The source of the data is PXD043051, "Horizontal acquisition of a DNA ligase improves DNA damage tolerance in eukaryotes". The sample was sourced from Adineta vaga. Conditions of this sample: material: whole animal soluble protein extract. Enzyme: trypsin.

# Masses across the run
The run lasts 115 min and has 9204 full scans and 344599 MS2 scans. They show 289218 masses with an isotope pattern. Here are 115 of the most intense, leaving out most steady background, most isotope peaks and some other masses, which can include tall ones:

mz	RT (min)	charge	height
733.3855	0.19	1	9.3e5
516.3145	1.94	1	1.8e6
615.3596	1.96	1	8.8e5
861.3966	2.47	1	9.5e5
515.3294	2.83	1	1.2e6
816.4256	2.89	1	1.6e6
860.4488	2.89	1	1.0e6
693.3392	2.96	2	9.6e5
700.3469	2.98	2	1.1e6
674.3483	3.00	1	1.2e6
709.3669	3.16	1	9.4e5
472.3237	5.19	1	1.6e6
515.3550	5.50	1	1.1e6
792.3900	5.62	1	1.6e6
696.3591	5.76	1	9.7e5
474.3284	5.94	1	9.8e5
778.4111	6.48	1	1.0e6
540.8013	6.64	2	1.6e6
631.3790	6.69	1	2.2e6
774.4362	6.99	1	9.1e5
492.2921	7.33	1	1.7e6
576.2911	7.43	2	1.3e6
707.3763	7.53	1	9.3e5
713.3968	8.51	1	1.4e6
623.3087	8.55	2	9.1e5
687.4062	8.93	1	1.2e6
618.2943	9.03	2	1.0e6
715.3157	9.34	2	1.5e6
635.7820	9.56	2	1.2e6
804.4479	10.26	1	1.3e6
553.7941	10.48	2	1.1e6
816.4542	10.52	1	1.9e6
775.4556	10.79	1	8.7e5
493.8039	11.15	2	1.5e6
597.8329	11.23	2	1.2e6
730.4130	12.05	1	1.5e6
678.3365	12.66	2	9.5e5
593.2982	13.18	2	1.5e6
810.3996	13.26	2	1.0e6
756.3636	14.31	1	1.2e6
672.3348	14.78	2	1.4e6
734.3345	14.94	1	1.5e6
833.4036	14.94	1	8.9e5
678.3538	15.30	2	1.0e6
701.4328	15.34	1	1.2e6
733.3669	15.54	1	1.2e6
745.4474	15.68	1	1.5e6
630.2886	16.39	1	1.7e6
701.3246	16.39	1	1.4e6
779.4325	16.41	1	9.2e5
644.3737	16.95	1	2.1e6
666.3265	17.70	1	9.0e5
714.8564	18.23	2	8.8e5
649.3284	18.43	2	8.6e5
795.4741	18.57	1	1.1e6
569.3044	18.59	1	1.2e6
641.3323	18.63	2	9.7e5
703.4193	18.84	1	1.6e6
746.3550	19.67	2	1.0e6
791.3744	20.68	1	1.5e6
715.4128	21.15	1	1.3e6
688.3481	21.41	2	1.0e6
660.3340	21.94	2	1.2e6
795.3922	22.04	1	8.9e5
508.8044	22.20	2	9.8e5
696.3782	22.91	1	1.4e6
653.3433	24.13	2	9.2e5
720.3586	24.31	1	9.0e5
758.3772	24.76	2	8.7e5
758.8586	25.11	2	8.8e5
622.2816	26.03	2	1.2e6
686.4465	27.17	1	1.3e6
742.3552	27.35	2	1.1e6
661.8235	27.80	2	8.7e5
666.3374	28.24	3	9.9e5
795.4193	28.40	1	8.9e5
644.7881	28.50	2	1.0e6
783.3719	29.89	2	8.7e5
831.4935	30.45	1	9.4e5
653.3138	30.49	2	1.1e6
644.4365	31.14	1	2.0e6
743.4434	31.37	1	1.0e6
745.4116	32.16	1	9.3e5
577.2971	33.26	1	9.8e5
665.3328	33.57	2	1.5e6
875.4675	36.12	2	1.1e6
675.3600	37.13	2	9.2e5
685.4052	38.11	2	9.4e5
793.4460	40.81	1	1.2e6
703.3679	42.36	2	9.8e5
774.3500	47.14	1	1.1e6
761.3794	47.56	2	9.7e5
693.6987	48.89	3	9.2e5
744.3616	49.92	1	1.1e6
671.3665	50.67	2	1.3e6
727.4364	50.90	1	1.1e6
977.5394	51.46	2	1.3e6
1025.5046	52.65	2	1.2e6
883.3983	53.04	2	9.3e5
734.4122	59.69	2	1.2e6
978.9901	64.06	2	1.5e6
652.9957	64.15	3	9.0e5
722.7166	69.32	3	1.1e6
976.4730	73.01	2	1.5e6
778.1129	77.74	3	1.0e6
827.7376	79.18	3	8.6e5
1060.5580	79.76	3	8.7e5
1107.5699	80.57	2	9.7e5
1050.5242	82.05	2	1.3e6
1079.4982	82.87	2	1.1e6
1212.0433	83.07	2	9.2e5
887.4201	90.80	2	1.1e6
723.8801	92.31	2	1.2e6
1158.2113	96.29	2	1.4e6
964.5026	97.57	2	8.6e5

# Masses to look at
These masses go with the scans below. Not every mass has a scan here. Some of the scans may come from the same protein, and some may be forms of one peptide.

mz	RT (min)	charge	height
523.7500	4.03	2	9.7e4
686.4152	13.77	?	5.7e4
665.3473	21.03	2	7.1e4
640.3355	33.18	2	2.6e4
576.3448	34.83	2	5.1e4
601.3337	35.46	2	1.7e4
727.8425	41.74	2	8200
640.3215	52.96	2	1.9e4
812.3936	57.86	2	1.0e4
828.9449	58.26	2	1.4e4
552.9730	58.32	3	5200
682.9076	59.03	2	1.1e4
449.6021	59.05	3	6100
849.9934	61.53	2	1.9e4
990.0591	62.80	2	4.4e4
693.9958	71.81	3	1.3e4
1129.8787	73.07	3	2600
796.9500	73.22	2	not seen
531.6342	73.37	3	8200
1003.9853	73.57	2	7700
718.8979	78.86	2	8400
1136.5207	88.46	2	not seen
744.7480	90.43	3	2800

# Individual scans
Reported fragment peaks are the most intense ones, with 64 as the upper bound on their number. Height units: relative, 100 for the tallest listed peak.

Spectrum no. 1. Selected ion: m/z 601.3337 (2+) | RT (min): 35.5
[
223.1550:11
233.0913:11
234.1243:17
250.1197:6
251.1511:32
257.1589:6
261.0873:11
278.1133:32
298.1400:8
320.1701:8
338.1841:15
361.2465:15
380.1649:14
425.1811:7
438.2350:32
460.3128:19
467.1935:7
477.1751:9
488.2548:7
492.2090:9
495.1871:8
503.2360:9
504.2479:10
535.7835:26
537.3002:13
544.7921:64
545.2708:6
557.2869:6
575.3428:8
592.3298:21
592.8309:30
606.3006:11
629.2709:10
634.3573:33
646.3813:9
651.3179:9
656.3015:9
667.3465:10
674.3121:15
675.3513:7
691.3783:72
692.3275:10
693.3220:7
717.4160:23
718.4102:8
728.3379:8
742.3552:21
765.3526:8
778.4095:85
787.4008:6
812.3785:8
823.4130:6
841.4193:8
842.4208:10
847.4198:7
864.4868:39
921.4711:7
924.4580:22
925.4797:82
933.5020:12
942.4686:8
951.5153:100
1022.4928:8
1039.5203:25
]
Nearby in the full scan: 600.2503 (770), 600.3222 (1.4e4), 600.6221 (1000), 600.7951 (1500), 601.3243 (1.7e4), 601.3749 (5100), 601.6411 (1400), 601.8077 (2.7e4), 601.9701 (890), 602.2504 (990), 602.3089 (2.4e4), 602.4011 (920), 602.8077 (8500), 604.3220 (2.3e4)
Candidate peptides:
- IHSFAADVTIK | near certain
Explained peaks:
mz,ion
223.16,a2
251.15,b2
320.17,b3-H2O
338.18,b3
361.25,y3
460.31,y4
535.78,y10-H2O++
544.79,y10++
575.34,y5
592.33,precursor-H2O++
592.83,precursor-H2O++ iso1
646.38,y6
717.42,y7
742.36,b7
823.41,b8-H2O
841.42,b8
864.49,y8
924.46,b9-H2O
933.50,y9-H2O
942.47,b9
951.52,y9

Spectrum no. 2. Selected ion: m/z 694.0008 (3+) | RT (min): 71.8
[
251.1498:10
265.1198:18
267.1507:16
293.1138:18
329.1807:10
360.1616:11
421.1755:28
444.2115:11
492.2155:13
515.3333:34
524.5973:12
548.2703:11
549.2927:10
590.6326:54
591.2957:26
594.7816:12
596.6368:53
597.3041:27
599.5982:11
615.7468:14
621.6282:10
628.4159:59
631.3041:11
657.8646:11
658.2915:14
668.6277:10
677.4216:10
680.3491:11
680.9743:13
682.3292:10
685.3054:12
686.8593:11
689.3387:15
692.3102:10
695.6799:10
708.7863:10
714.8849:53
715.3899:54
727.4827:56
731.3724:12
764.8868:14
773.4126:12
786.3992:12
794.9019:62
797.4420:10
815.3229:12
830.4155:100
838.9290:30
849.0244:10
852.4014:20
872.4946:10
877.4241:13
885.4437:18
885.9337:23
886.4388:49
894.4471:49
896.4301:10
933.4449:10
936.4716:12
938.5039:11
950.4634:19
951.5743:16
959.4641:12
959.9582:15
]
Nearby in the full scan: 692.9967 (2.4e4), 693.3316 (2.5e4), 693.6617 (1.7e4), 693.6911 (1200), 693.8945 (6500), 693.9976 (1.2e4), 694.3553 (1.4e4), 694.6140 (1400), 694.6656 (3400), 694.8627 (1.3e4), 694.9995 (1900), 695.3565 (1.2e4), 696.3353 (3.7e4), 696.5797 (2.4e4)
Candidate peptides:
- YEQAC(cam)NDFTSHVINLLR | near certain
Explained peaks:
mz,ion
265.12,a2
293.11,b2
421.18,b3
492.22,b4
515.33,y4
596.64,y15+++
628.42,y5
657.86,y11++
714.88,y12++
715.39,y12++ iso1
727.48,y6
794.90,y13++
830.42,y14++
885.44,y15-H2O++
885.93,y15-NH3++
886.44,y15-NH3++ iso1
894.45,y15++
950.46,y16-NH3++
951.57,y8

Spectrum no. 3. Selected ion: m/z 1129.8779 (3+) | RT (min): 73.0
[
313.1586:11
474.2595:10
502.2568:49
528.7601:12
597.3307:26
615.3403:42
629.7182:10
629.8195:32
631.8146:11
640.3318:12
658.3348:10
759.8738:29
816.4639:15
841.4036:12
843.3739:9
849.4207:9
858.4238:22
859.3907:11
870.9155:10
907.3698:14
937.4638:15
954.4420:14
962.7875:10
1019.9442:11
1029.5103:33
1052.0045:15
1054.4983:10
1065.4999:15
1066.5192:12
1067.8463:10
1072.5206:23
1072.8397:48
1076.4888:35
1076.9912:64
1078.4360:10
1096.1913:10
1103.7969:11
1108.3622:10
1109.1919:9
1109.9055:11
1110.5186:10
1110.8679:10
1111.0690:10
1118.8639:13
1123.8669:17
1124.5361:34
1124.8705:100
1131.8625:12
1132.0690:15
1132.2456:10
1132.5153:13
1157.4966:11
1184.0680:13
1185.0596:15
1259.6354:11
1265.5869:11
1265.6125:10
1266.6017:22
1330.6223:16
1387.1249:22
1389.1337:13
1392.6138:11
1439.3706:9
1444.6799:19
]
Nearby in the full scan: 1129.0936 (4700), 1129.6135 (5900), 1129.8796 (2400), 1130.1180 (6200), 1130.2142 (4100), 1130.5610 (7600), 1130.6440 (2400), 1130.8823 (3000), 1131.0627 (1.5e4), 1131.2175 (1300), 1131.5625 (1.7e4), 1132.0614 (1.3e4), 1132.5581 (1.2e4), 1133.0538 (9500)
Candidate peptides:
- TATEVLNEYFYSHLSNPYPSEEAKEELAR | very likely
Explained peaks:
mz,ion
474.26,a5
502.26,b5
528.76,y9-H2O++
597.33,b6-H2O
615.34,b6
629.82,y11++
759.87,y13++
816.46,y7
841.40,b8-NH3
858.42,b8
1065.50,b18++
1072.52,y27+++
1096.19,y28+++
1110.52,y19++
1123.87,precursor-H2O+++
1184.07,y20++
1265.59,y21++
1387.12,y23++

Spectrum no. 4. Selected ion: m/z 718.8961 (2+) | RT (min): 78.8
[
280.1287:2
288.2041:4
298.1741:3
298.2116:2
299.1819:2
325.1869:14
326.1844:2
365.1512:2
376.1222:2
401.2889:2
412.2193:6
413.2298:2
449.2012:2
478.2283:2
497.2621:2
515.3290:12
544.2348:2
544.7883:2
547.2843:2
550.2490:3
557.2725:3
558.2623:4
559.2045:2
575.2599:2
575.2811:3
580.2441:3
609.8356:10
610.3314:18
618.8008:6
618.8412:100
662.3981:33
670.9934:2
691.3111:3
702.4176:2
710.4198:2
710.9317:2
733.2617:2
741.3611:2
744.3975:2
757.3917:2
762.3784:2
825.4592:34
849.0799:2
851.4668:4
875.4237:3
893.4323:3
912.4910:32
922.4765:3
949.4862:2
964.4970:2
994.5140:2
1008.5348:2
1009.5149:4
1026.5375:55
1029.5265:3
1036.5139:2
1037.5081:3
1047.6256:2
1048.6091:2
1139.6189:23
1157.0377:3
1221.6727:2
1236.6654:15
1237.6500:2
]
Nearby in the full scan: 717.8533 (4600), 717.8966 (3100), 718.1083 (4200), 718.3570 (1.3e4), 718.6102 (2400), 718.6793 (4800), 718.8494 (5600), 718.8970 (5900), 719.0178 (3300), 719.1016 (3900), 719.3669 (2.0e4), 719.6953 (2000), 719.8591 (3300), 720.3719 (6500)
Candidate peptides:
- SLPLNSYFNIIR | likely
- SLPINSYFNIIR | long shot
The sequence fits with Ile and with Leu.
Explained peaks under the best match:
mz,ion
288.20,y2
298.17,b3
325.19,internal-PLN
401.29,y3
412.22,internal-PLNS
413.23,y6++
478.23,internal-LNSY
515.33,y4
575.28,internal-PLNSY
609.84,y10-H2O++
610.33,y10-NH3++
618.84,y10++
662.40,y5
757.39,b7-H2O
825.46,y6
912.49,y7
922.48,b8
1008.53,y8-H2O
1009.51,y8-NH3
1026.54,y8
1036.51,b9
1139.62,y9
1236.67,y10

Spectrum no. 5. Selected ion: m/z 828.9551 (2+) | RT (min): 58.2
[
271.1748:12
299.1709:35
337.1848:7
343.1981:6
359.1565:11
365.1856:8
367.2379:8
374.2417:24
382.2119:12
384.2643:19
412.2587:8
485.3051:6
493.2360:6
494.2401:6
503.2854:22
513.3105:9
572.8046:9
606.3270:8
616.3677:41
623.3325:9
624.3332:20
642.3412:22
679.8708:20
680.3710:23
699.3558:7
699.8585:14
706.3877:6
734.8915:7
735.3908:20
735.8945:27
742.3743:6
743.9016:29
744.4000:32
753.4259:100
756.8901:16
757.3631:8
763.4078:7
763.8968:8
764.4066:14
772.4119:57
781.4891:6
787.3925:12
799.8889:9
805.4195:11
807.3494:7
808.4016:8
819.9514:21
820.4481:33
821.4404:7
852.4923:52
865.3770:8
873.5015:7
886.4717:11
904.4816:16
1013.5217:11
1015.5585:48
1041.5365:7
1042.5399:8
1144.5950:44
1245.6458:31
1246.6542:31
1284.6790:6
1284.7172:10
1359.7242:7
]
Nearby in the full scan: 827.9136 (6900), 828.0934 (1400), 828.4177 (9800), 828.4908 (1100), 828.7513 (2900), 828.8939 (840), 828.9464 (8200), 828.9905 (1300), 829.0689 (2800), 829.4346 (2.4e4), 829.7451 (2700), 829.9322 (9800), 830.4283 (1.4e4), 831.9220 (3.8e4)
Candidate peptides:
- IGQLTEYVHLENIK | near certain
Explained peaks:
mz,ion
271.17,a3
299.17,b3
343.20,internal-QLT
374.24,y3
384.26,a4
412.26,b4
494.24,internal-HLEN
503.29,y4
513.31,b5
572.80,y9++
616.37,y5
623.33,y10++
624.33,b6-H2O
642.34,b6
679.87,y11++
680.37,y11++ iso1
699.36,b12++
734.89,y12-H2O++
735.39,y12-NH3++
735.89,y12-NH3++ iso1
743.90,y12++
744.40,y12++ iso1
753.43,y6
763.41,y13-H2O++
763.90,y13-NH3++
772.41,y13++
787.39,b7-H2O
805.42,b7
819.95,precursor-H2O++
820.45,precursor-NH3++
852.49,y7
886.47,b8-H2O
904.48,b8
1015.56,y8
1041.54,b9
1042.54,b9 iso1
1144.60,y9
1245.65,y10
1246.65,y10 iso1

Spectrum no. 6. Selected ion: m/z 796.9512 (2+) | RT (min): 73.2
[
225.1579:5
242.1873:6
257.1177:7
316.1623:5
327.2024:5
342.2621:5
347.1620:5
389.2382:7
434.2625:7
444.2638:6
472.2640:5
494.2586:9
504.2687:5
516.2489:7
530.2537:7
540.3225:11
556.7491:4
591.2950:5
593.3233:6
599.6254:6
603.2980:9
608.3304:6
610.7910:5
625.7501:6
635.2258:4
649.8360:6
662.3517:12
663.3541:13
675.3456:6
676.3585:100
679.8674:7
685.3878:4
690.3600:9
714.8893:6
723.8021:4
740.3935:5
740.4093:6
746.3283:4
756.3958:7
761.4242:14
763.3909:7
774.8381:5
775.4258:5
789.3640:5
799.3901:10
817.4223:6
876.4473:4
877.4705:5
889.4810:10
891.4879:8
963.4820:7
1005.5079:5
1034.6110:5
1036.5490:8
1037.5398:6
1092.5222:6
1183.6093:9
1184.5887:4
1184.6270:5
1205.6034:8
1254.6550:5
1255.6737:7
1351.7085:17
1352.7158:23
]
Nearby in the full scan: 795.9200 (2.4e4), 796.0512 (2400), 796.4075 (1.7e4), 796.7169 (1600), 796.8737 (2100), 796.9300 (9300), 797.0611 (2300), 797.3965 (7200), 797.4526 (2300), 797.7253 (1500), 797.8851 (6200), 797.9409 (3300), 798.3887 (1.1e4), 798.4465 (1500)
Candidate peptides:
- LKPAFFQVLC(cam)EIK | near certain
Explained peaks:
mz,ion
225.16,b2-NH3
242.19,b2
389.24,y3
444.26,internal-KPAF
516.25,internal-LC(cam)EI
540.32,b5-NH3
591.30,internal-PAFFQ
662.35,y5
676.36,y11++
690.36,internal-PAFFQV
714.89,b12-H2O++
740.41,y12++
761.42,y6
889.48,y7
1036.55,y8
1183.61,y9
1254.66,y10
1351.71,y11
1352.72,y11 iso1

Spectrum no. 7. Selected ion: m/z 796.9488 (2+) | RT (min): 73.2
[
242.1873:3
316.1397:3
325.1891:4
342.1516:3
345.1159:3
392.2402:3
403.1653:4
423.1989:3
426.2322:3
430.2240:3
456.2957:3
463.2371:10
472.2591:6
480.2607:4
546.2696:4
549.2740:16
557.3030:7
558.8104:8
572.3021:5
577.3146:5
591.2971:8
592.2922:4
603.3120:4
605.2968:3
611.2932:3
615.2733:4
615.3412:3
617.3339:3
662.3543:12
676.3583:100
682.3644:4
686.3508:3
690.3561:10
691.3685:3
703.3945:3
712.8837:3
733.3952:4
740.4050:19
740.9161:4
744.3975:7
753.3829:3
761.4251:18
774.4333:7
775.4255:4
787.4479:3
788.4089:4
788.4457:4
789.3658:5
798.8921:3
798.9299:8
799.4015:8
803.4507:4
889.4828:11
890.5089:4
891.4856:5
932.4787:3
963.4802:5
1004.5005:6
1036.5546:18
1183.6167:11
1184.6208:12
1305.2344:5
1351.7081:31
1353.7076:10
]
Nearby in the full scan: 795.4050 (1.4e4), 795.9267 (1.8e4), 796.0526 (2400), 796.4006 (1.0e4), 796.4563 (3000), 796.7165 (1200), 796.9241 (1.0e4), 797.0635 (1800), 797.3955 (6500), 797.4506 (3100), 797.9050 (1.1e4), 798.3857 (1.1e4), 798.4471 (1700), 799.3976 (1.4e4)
Same precursor as scan 6 and at about the same time. Shared peaks include scan 6's y5, y6, y7, y8, y9, y11, y11++ and y12++.
Candidate peptides:
- LKPAFFQVLC(cam)EIK | near certain
Explained peaks:
mz,ion
242.19,b2
403.17,internal-LC(cam)E
463.24,internal-PAFF
549.27,y4
591.30,internal-PAFFQ
662.35,y5
676.36,y11++
740.41,y12++
744.40,y6-NH3
761.43,y6
889.48,y7
1036.55,y8
1183.62,y9
1184.62,y9 iso1
1351.71,y11

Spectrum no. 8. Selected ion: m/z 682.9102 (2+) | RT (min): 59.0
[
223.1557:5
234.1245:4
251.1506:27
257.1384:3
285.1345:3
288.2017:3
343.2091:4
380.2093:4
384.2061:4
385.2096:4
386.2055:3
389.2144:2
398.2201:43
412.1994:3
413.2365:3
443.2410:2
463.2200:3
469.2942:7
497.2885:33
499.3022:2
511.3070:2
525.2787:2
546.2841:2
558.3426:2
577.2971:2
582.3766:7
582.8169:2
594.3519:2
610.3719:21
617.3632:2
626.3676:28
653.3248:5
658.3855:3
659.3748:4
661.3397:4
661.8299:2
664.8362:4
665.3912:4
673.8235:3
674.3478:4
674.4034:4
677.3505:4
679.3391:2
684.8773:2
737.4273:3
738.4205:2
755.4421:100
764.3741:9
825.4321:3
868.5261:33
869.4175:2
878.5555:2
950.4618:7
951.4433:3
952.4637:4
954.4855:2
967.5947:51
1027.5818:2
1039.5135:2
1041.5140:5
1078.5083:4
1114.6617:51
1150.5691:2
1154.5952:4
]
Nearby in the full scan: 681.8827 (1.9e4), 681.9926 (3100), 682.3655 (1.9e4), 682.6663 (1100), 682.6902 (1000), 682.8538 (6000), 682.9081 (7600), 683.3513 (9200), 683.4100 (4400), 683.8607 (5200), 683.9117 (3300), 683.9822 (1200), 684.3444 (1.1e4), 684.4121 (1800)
Candidate peptides:
- IHFVIPTTIAPR | near certain
Explained peaks:
mz,ion
223.16,a2
251.15,b2
257.14,internal-HF-CO
285.13,internal-HF
343.21,y3
380.21,b3-H2O
384.21,internal-HFV
398.22,b3
469.29,a4
497.29,b4
582.38,a5
610.37,b5
617.36,y11-H2O++
626.37,y11++
658.39,y6
737.43,y7-H2O
738.42,y7-NH3
755.44,y7
868.53,y8
967.59,y9
1114.66,y10
Further peaks fit a co-eluting peptide: LTSLWSTLNDSK (2+), giving y6 677.35, y7 764.37, y8 950.46, y10 1150.57

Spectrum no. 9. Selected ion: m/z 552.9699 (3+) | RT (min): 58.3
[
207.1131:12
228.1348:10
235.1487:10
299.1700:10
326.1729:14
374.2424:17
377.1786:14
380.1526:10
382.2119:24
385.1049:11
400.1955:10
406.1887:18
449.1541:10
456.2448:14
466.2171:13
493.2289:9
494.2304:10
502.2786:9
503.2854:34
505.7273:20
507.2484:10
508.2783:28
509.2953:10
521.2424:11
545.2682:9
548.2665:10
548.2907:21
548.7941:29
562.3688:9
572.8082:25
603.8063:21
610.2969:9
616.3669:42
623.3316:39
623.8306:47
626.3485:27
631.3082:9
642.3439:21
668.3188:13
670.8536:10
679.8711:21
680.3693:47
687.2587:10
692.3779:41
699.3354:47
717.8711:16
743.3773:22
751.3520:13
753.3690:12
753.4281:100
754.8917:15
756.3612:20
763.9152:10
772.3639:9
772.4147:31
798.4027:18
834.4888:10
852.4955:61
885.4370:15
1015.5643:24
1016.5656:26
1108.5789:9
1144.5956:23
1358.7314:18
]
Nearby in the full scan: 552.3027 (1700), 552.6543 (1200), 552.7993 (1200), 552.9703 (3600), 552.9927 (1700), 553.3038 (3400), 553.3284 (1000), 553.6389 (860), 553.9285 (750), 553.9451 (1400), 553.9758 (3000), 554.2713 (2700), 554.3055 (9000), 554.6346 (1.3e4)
The same neutral mass as scan 5, at another charge and at about the same time. Shared peaks include scan 5's y6, y7, y8, y9, y9++, y10++, y11++ and y13++.
Candidate peptides:
- IGQLTEYVHLENIK | near certain
Explained peaks:
mz,ion
299.17,b3
374.24,y3
493.23,internal-TEYV
503.29,y4
507.25,internal-LTEY
508.28,y8++
572.81,y9++
616.37,y5
623.33,y10++
623.83,y10++ iso1
642.34,b6
670.85,y11-H2O++
679.87,y11++
753.43,y6
772.41,y13++
834.49,y7-H2O
852.50,y7
1015.56,y8
1016.57,y8 iso1
1144.60,y9
1358.73,y11

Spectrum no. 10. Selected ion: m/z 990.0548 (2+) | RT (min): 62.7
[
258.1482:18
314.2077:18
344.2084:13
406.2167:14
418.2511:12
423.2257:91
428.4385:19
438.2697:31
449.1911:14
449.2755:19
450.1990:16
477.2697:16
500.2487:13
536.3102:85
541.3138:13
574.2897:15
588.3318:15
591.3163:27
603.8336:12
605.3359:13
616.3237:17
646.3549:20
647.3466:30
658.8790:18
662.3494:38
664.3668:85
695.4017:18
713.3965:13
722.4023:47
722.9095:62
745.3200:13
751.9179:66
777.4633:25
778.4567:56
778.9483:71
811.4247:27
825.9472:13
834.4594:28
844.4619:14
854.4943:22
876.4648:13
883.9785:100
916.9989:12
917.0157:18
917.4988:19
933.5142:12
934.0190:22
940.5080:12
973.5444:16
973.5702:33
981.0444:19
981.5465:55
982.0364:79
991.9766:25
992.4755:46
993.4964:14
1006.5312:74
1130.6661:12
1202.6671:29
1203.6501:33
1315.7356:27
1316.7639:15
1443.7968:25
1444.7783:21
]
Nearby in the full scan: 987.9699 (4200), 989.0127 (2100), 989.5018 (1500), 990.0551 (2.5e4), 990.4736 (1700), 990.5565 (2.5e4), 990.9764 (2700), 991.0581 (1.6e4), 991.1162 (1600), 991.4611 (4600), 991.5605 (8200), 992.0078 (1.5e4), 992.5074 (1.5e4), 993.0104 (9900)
Candidate peptides: no reliable match

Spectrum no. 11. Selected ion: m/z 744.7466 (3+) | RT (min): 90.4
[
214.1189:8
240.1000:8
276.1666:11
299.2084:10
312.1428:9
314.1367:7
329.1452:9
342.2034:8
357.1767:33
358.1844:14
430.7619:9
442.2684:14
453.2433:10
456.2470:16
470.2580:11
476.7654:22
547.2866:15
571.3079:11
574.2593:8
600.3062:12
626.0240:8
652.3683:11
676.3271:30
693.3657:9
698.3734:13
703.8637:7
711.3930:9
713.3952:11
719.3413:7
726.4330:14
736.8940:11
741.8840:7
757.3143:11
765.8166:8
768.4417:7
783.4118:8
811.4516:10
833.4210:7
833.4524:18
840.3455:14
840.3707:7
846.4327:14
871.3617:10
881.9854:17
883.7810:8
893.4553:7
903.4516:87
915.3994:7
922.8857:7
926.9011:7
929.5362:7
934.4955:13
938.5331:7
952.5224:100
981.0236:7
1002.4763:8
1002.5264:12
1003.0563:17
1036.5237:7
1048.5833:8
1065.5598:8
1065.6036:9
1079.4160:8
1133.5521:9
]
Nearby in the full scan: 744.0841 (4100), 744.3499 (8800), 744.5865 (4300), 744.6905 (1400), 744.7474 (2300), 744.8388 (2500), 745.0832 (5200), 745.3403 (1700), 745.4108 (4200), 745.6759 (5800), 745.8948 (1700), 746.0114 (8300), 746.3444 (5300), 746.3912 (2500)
Candidate peptides:
- INELVEIQDILPESILHTR | near certain
Explained peaks:
mz,ion
276.17,y2
314.14,internal-PES
342.20,internal-ELV
357.18,b3
442.27,a4
456.25,internal-NELV
470.26,b4
476.77,y8++
626.02,y16+++
698.37,b6
711.39,y12++
726.43,y6
811.45,b7
881.99,y15++
929.54,y16-H2O++
938.53,y16++
952.52,y8
1003.06,y17++
1036.52,b9-H2O
1048.58,y9-NH3
1065.60,y9

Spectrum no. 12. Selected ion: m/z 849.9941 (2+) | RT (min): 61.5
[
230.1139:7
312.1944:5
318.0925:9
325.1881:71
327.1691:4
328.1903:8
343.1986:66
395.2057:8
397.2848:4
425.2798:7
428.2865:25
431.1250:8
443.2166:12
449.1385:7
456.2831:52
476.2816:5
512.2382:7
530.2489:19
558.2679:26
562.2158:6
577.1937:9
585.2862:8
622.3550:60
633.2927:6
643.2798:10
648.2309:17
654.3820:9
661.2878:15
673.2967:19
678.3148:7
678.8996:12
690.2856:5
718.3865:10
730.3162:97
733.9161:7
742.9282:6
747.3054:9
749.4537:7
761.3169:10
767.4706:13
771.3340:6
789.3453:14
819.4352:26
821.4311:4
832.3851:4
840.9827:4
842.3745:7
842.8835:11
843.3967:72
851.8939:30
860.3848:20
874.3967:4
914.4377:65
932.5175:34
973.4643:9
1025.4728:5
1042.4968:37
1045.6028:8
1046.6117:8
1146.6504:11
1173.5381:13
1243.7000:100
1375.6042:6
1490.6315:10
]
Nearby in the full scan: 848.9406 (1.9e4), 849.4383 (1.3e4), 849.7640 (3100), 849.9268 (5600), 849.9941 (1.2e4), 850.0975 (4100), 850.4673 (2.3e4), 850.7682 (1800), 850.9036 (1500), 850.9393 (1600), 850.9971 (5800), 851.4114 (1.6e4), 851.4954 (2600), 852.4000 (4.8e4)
Candidate peptides:
- ITQIPAIIQNQTISR at M+3 | long shot
Explained peaks:
mz,ion
325.19,b3-H2O
343.20,b3
428.29,a4
456.28,b4
476.28,y4
718.39,y6

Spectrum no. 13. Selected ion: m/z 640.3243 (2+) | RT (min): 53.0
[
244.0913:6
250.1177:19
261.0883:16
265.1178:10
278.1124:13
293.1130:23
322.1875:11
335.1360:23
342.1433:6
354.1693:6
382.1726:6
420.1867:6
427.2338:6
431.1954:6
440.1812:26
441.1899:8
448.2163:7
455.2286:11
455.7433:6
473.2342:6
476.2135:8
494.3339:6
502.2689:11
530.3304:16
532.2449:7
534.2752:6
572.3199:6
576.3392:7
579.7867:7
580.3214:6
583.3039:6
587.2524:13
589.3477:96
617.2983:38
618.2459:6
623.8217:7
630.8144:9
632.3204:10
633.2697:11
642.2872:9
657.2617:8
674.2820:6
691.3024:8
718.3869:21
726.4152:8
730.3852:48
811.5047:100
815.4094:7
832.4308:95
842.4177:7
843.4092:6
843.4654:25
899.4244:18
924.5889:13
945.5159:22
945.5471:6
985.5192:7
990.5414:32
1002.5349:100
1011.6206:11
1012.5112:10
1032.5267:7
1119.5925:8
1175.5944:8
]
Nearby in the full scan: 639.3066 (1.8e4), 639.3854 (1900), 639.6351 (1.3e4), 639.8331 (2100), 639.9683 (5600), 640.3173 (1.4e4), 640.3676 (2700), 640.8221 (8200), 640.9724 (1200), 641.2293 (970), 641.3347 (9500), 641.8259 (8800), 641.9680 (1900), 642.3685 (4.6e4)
Candidate peptides:
- NYGLNEPGIFR | near certain
Explained peaks:
mz,ion
244.09,internal-NE
250.12,a2
261.09,b2-NH3
278.11,b2
322.19,y2
335.14,b3
431.20,b4-NH3
448.22,b4
572.32,y5-NH3
583.30,y10++
589.35,y5
674.28,b6-NH3
691.30,b6
718.39,y6
815.41,y7-NH3
832.43,y7
945.52,y8
985.52,y9-NH3
1002.53,y9

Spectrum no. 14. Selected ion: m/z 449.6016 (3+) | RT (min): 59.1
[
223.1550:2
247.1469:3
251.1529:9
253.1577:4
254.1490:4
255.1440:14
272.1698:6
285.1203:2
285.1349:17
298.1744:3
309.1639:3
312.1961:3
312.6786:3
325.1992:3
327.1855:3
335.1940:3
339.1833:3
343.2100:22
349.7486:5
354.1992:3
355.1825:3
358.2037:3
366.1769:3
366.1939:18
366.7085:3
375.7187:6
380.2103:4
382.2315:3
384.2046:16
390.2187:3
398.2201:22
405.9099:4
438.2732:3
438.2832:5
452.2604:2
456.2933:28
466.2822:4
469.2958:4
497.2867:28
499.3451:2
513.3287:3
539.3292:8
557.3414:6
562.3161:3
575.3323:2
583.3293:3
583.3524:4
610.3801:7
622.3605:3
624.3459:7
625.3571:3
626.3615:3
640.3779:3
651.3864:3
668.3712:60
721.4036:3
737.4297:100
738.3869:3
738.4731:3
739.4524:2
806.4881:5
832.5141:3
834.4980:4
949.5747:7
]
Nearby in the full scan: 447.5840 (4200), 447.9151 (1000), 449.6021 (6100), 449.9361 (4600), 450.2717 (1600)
Relative to scan 8, the neutral mass is about 18.02 Da lighter. The peaks in common include scan 8's b2, b3, b4, b5 and y3. Shifted by that mass: that scan's y6 to 640.38, y7 to 737.43, y9 to 949.57.
Candidate peptides:
- IHFVIPT(-h2o)TIAPR | likely
- IHFVIPTT(-h2o)IAPR | long shot
Localization is not certain.
Explained peaks under the best match:
mz,ion
223.16,a2
251.15,b2
255.14,y2-NH3
272.17,y2
285.13,internal-HF
298.17,internal-T(-h2o)TI
325.20,y3-H2O
343.21,y3
380.21,b3-H2O
384.20,internal-HFV
398.22,b3
438.28,y4-H2O
456.29,y4
466.28,y9-H2O++
469.30,a4
497.29,b4
539.33,y5-H2O
557.34,y5
610.38,b5
622.36,y6-H2O
640.38,y6
737.43,y7
832.51,y8-H2O
949.57,y9

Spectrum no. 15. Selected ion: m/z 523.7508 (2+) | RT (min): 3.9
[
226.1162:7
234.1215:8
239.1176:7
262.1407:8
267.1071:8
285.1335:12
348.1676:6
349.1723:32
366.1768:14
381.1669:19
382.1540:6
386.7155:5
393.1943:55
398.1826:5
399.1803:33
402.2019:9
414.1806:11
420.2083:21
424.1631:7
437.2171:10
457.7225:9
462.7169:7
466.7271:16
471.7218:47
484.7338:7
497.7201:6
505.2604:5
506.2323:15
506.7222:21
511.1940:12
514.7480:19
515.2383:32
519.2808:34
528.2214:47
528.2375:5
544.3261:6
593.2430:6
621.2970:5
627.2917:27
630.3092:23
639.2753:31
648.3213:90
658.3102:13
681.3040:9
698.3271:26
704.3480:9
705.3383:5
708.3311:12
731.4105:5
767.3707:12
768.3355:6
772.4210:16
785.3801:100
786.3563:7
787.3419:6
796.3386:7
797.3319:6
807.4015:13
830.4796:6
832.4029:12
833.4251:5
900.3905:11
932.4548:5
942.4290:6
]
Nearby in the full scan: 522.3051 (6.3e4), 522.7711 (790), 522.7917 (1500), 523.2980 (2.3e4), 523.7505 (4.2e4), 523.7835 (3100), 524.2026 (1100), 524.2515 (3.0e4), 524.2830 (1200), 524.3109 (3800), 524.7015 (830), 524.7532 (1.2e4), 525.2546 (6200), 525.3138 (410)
Candidate peptides:
- NFHEVASDK | near certain
Explained peaks:
mz,ion
234.12,a2
262.14,y2
267.11,internal-HE
285.13,internal-FH
348.17,internal-HEV-H2O
349.17,y3
366.18,internal-HEV
381.17,b3-H2O
382.15,b3-NH3
393.19,y7++
399.18,b3
402.20,y4-H2O
414.18,internal-FHE
420.21,y4
437.22,internal-HEVA
457.72,y8-H2O++
466.73,y8++
511.19,b4-NH3
514.75,precursor-H2O++
515.24,precursor-NH3++
519.28,y5
528.22,b4
627.29,b5
630.31,y6-H2O
648.32,y6
681.30,b6-NH3
698.33,b6
767.37,y7-H2O
768.34,b7-NH3
785.38,y7
900.39,b8
932.45,y8

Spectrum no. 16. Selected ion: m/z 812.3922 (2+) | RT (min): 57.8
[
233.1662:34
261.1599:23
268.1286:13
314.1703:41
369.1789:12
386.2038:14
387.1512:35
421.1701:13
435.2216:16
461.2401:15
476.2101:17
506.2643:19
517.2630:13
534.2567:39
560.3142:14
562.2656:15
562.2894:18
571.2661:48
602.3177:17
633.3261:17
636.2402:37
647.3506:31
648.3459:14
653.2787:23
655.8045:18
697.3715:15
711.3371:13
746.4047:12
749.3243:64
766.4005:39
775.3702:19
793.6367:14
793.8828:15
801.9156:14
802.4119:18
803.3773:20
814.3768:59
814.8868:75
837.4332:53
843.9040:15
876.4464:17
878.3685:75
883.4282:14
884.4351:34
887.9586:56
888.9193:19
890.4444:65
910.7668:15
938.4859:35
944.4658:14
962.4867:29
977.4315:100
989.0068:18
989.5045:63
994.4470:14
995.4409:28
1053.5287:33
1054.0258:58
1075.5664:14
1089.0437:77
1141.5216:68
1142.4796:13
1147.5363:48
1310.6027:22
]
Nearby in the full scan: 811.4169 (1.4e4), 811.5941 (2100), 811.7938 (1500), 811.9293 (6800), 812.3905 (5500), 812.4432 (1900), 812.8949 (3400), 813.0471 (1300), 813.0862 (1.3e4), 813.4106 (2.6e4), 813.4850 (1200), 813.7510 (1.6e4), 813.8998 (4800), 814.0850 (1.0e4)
Candidate peptides:
- IAEYGIVELC(cam)GEDR | near certain
Explained peaks:
mz,ion
314.17,b3
421.17,internal-AEYG
476.21,y4
506.26,a5
534.26,b5
636.24,y5
655.80,y11++
746.40,b7
749.32,y6
803.38,precursor-H2O++
878.37,y7
977.43,y8
1147.54,y10
1310.60,y11

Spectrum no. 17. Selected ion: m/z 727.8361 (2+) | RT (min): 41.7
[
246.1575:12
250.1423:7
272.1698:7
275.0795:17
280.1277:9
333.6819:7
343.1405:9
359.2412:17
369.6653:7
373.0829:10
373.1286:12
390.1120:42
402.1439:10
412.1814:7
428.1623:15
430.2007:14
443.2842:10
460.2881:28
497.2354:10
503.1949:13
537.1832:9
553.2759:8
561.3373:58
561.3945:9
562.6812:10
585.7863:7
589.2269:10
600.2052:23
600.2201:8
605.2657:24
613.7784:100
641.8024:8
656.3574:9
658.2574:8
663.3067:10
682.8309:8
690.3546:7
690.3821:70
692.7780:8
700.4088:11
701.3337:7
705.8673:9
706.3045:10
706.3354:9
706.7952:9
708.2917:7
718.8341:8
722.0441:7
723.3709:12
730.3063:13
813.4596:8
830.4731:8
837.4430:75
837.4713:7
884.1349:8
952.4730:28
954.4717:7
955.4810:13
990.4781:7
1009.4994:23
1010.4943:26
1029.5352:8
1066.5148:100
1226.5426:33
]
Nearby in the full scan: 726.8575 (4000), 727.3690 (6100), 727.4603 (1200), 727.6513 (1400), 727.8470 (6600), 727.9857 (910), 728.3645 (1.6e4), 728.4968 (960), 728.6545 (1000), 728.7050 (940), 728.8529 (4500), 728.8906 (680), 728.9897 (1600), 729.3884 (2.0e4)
Candidate peptides: unidentified

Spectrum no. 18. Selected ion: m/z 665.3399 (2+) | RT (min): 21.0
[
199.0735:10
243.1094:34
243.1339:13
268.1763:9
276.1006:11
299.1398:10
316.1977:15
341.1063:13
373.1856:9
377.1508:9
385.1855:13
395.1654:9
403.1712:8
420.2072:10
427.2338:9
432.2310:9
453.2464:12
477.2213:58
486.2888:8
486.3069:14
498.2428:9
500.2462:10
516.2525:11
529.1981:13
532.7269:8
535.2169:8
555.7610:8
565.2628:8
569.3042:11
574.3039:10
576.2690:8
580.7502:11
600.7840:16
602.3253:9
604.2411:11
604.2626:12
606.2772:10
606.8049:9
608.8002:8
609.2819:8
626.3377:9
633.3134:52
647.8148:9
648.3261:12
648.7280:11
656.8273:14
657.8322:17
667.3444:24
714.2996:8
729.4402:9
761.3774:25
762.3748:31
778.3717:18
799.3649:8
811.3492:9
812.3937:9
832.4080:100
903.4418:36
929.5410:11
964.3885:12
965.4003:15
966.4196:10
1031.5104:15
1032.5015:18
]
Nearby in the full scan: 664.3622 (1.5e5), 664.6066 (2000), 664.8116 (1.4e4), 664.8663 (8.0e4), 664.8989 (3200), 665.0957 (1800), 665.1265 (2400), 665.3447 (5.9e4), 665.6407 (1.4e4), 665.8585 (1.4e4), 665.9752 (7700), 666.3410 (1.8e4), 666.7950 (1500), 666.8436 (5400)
Candidate peptides:
- LANQAAQGVGNMR | near certain
Explained peaks:
mz,ion
385.19,internal-ANQA
403.17,y3-NH3
420.21,y3
427.23,b4
477.22,y4
516.25,y10++
569.30,b6
608.80,y12++
633.31,y6
656.83,precursor-NH3++
761.38,y7
832.41,y8
903.44,y9
1031.51,y10

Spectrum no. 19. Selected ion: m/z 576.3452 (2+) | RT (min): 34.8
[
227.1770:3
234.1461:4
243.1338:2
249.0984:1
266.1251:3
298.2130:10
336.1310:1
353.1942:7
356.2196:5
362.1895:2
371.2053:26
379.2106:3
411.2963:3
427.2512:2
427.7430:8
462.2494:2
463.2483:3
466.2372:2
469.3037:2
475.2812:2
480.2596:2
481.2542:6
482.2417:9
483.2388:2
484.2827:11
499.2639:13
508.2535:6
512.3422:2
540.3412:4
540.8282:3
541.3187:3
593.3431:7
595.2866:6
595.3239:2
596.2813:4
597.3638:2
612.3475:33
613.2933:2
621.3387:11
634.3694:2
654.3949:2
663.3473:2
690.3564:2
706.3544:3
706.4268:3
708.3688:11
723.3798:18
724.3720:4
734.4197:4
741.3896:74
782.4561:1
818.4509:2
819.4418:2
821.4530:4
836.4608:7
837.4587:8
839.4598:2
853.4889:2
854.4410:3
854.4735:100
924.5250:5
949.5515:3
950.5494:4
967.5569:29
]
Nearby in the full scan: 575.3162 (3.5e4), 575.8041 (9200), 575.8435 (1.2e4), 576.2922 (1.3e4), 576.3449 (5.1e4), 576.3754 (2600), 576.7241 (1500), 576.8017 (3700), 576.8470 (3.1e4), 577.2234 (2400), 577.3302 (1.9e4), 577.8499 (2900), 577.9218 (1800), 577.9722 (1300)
Candidate peptides:
- ALILELQHSK | near certain
Explained peaks:
mz,ion
234.15,y2
243.13,internal-LE
266.13,internal-QH
298.21,b3
353.19,y3-H2O
356.22,internal-ILE
362.19,y6-H2O++
371.21,y3
379.21,internal-LQH
411.30,b4
427.74,y7++
469.30,internal-LILE
475.28,y8-H2O++
481.25,y4-H2O
482.24,y4-NH3
484.28,y8++
499.26,y4
508.25,internal-ELQH
512.34,a5
540.34,b5
540.83,y9++
595.32,y5-NH3
612.35,y5
723.38,y6-H2O
724.37,y6-NH3
741.39,y6
836.46,y7-H2O
837.46,y7-NH3
854.47,y7
949.55,y8-H2O
967.56,y8
Further peaks fit a co-eluting peptide: ILAAQLHIGSK (2+), giving b2 227.18, y6 654.39, y7 782.46, y8 853.49, y9 924.53

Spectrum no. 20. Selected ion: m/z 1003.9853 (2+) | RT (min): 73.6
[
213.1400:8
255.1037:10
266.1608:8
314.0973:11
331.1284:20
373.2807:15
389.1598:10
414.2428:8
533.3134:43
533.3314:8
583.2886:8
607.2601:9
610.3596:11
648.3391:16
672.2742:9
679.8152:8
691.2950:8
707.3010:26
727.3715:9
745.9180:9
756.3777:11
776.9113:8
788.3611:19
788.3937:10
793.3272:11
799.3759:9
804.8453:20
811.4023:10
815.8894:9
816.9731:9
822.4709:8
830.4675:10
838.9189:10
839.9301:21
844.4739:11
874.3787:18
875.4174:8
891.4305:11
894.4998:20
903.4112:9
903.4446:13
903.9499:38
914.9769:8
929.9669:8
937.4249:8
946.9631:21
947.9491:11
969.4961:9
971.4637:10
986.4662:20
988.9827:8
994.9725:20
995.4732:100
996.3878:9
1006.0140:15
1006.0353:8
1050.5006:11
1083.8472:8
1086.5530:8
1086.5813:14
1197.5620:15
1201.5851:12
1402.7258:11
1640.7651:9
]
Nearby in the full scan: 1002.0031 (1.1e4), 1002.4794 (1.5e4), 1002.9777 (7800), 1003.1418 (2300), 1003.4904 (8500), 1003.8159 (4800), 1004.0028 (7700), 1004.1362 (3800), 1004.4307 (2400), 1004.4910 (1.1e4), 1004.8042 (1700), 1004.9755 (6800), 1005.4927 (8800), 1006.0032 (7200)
Candidate peptides:
- NSEFQTVDKFYDC(cam)LLK | near certain
Explained peaks:
mz,ion
314.10,b3-NH3
331.13,b3
373.28,y3
533.31,y4
648.34,y5
707.30,b6
756.38,y12-H2O++
788.36,b7-H2O
811.40,y6
838.92,y13++
874.38,b14++
903.44,y14++
946.96,y15++
994.97,precursor-H2O++
995.47,precursor-NH3++
1086.55,y8
1201.59,y9

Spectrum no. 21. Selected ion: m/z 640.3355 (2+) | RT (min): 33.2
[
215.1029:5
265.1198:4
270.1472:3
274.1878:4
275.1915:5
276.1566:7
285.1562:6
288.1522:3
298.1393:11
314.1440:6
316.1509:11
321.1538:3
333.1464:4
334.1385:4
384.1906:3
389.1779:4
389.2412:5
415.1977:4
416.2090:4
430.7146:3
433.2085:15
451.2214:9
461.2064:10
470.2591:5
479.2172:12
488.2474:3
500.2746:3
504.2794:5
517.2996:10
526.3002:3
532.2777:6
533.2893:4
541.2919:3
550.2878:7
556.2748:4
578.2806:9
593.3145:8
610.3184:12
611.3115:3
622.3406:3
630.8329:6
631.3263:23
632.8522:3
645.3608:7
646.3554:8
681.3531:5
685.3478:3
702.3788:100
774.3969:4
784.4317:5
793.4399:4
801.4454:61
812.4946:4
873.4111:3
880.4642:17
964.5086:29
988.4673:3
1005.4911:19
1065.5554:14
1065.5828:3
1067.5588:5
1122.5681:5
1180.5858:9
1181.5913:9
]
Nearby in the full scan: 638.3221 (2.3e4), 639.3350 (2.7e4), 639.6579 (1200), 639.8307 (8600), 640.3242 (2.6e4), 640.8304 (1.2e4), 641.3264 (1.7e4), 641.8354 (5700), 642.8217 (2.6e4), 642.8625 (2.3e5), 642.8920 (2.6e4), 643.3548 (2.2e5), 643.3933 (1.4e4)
Candidate peptides:
- VDTYVGQQLEK | near certain
Explained peaks:
mz,ion
215.10,b2
265.12,internal-TY
276.16,y2
285.16,internal-VGQ
288.15,a3
298.14,b3-H2O
314.14,internal-GQQ
316.15,b3
389.24,y3
451.22,a4
461.21,b4-H2O
479.22,b4
500.27,y4-NH3
517.30,y4
533.29,y9++
550.29,a5
578.28,b5
631.33,precursor-H2O++
645.36,y5
685.35,y6-NH3
702.38,y6
784.43,y7-NH3
801.45,y7
873.41,b8-H2O
964.51,y8
1065.56,y9
1180.59,y10
1181.59,y10 iso1

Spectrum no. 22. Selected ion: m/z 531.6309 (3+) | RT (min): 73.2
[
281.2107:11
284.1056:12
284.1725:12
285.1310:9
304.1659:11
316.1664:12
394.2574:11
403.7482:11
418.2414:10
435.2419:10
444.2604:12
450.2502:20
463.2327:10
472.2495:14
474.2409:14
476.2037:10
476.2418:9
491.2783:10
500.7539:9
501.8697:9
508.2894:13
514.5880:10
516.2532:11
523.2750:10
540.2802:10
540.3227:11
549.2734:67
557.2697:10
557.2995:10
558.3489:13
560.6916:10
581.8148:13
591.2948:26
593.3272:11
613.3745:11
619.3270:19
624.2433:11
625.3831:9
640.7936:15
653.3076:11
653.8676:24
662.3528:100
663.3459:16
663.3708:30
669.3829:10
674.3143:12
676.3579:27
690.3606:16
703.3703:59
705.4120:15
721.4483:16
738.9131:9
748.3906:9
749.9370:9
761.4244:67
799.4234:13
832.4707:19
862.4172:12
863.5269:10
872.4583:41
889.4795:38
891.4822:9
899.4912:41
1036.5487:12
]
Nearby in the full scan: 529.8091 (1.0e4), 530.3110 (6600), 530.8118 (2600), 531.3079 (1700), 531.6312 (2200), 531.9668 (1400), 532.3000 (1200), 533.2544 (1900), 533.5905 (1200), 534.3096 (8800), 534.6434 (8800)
Same neutral mass as scan 7, in a different charge state and at about the same time. The peaks in common include scan 7's y4, y5, y6, y7, y8 and y11++.
Candidate peptides:
- LKPAFFQVLC(cam)EIK | near certain
Explained peaks:
mz,ion
316.17,internal-PAF
444.26,internal-KPAF
463.23,internal-PAFF
540.32,b5-NH3
549.27,y4
591.29,internal-PAFFQ
662.35,y5
676.36,y11++
690.36,internal-PAFFQV
761.42,y6
832.47,b7
872.46,y7-NH3
889.48,y7
1036.55,y8

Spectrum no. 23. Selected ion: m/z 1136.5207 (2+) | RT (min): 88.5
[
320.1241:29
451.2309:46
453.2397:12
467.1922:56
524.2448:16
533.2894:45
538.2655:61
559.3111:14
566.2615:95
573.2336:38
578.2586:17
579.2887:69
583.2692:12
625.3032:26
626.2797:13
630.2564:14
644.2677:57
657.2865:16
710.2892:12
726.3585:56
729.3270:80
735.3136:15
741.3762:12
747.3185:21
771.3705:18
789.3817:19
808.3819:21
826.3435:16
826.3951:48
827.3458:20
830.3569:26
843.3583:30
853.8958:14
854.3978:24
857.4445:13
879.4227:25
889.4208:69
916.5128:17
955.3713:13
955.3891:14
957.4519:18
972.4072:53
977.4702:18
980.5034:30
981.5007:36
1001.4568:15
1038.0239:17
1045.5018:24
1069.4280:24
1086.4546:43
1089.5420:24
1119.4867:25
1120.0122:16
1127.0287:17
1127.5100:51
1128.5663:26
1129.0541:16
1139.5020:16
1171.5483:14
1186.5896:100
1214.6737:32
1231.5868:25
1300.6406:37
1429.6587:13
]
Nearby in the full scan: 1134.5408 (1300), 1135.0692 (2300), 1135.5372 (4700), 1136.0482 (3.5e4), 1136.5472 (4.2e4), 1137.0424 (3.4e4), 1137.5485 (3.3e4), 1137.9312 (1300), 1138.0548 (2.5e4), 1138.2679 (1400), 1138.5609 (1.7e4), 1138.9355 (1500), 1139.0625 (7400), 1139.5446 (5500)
Candidate peptides: no reliable match

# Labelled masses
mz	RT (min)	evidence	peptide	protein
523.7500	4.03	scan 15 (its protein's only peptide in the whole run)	NFHEVASDK	Protein disulfide-isomerase (A0A813NP77) (rests on one peptide)
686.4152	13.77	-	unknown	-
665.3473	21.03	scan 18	LANQAAQGVGNMR	Uncharacterized protein (A0A815LIS2)
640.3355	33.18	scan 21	VDTYVGQQLEK	Uncharacterized protein (A0A815LST7)
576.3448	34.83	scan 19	ALILELQHSK	Uncharacterized protein (A0A815LST7)
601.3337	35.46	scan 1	IHSFAADVTIK	Uncharacterized protein (A0A815LST7)
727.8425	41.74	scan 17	unknown	-
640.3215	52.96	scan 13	NYGLNEPGIFR	Uncharacterized protein (A0A815F7E7)
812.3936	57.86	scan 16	IAEYGIVELC(cam)GEDR	a variant or close relative of Uncharacterized protein (A0A815F7E7)
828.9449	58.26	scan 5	IGQLTEYVHLENIK	Uncharacterized protein (A0A815F7E7)
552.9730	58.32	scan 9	IGQLTEYVHLENIK	Uncharacterized protein (A0A815F7E7)
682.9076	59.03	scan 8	IHFVIPTTIAPR	Uncharacterized protein (A0A815LST7)
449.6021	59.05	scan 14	IHFVIPT(-h2o)TIAPR (site uncertain)	Uncharacterized protein (A0A815LST7)
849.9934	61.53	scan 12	ITQIPAIIQNQTISR at M+3 (only a guess)	Uncharacterized protein (A0A815LST7), if the peptide is right
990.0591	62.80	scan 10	unknown	-
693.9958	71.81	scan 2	YEQAC(cam)NDFTSHVINLLR	Uncharacterized protein (A0A815LIS2)
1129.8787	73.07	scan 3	TATEVLNEYFYSHLSNPYPSEEAKEELAR	Uncharacterized protein (A0A815LIS2)
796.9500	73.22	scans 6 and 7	LKPAFFQVLC(cam)EIK	Uncharacterized protein (A0A815LIS2)
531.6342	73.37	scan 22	LKPAFFQVLC(cam)EIK	Uncharacterized protein (A0A815LIS2)
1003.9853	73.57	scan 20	NSEFQTVDKFYDC(cam)LLK	Uncharacterized protein (A0A815F7E7)
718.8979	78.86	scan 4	SLPLNSYFNIIR (I or L uncertain)	a variant or close relative of Uncharacterized protein (A0A815LST7)
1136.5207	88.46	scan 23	unknown	-
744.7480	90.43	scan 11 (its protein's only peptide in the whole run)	INELVEIQDILPESILHTR	WSC domain-containing protein (A0A814TM98) (rests on one peptide)

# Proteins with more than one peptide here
- Scans 1, 4, 8, 14, 19 and 21: 5 peptides of Uncharacterized protein (EDS130_LOCUS36996, A0A815LST7, Adineta ricciae) or of its close relatives. Scan 12 may belong here too.
- Scans 2, 3, 6, 7, 18 and 22: 4 peptides of Uncharacterized protein (BJG266_LOCUS6392, A0A815LIS2, Adineta steineri). These scans cover residues 90-102, 185-201, 260-288 and 326-338 of its 359 residues.
- Scans 5, 9, 13, 16 and 20: 4 peptides of Uncharacterized protein (XAT740_LOCUS30138, A0A815F7E7, Adineta ricciae) or of its close relatives.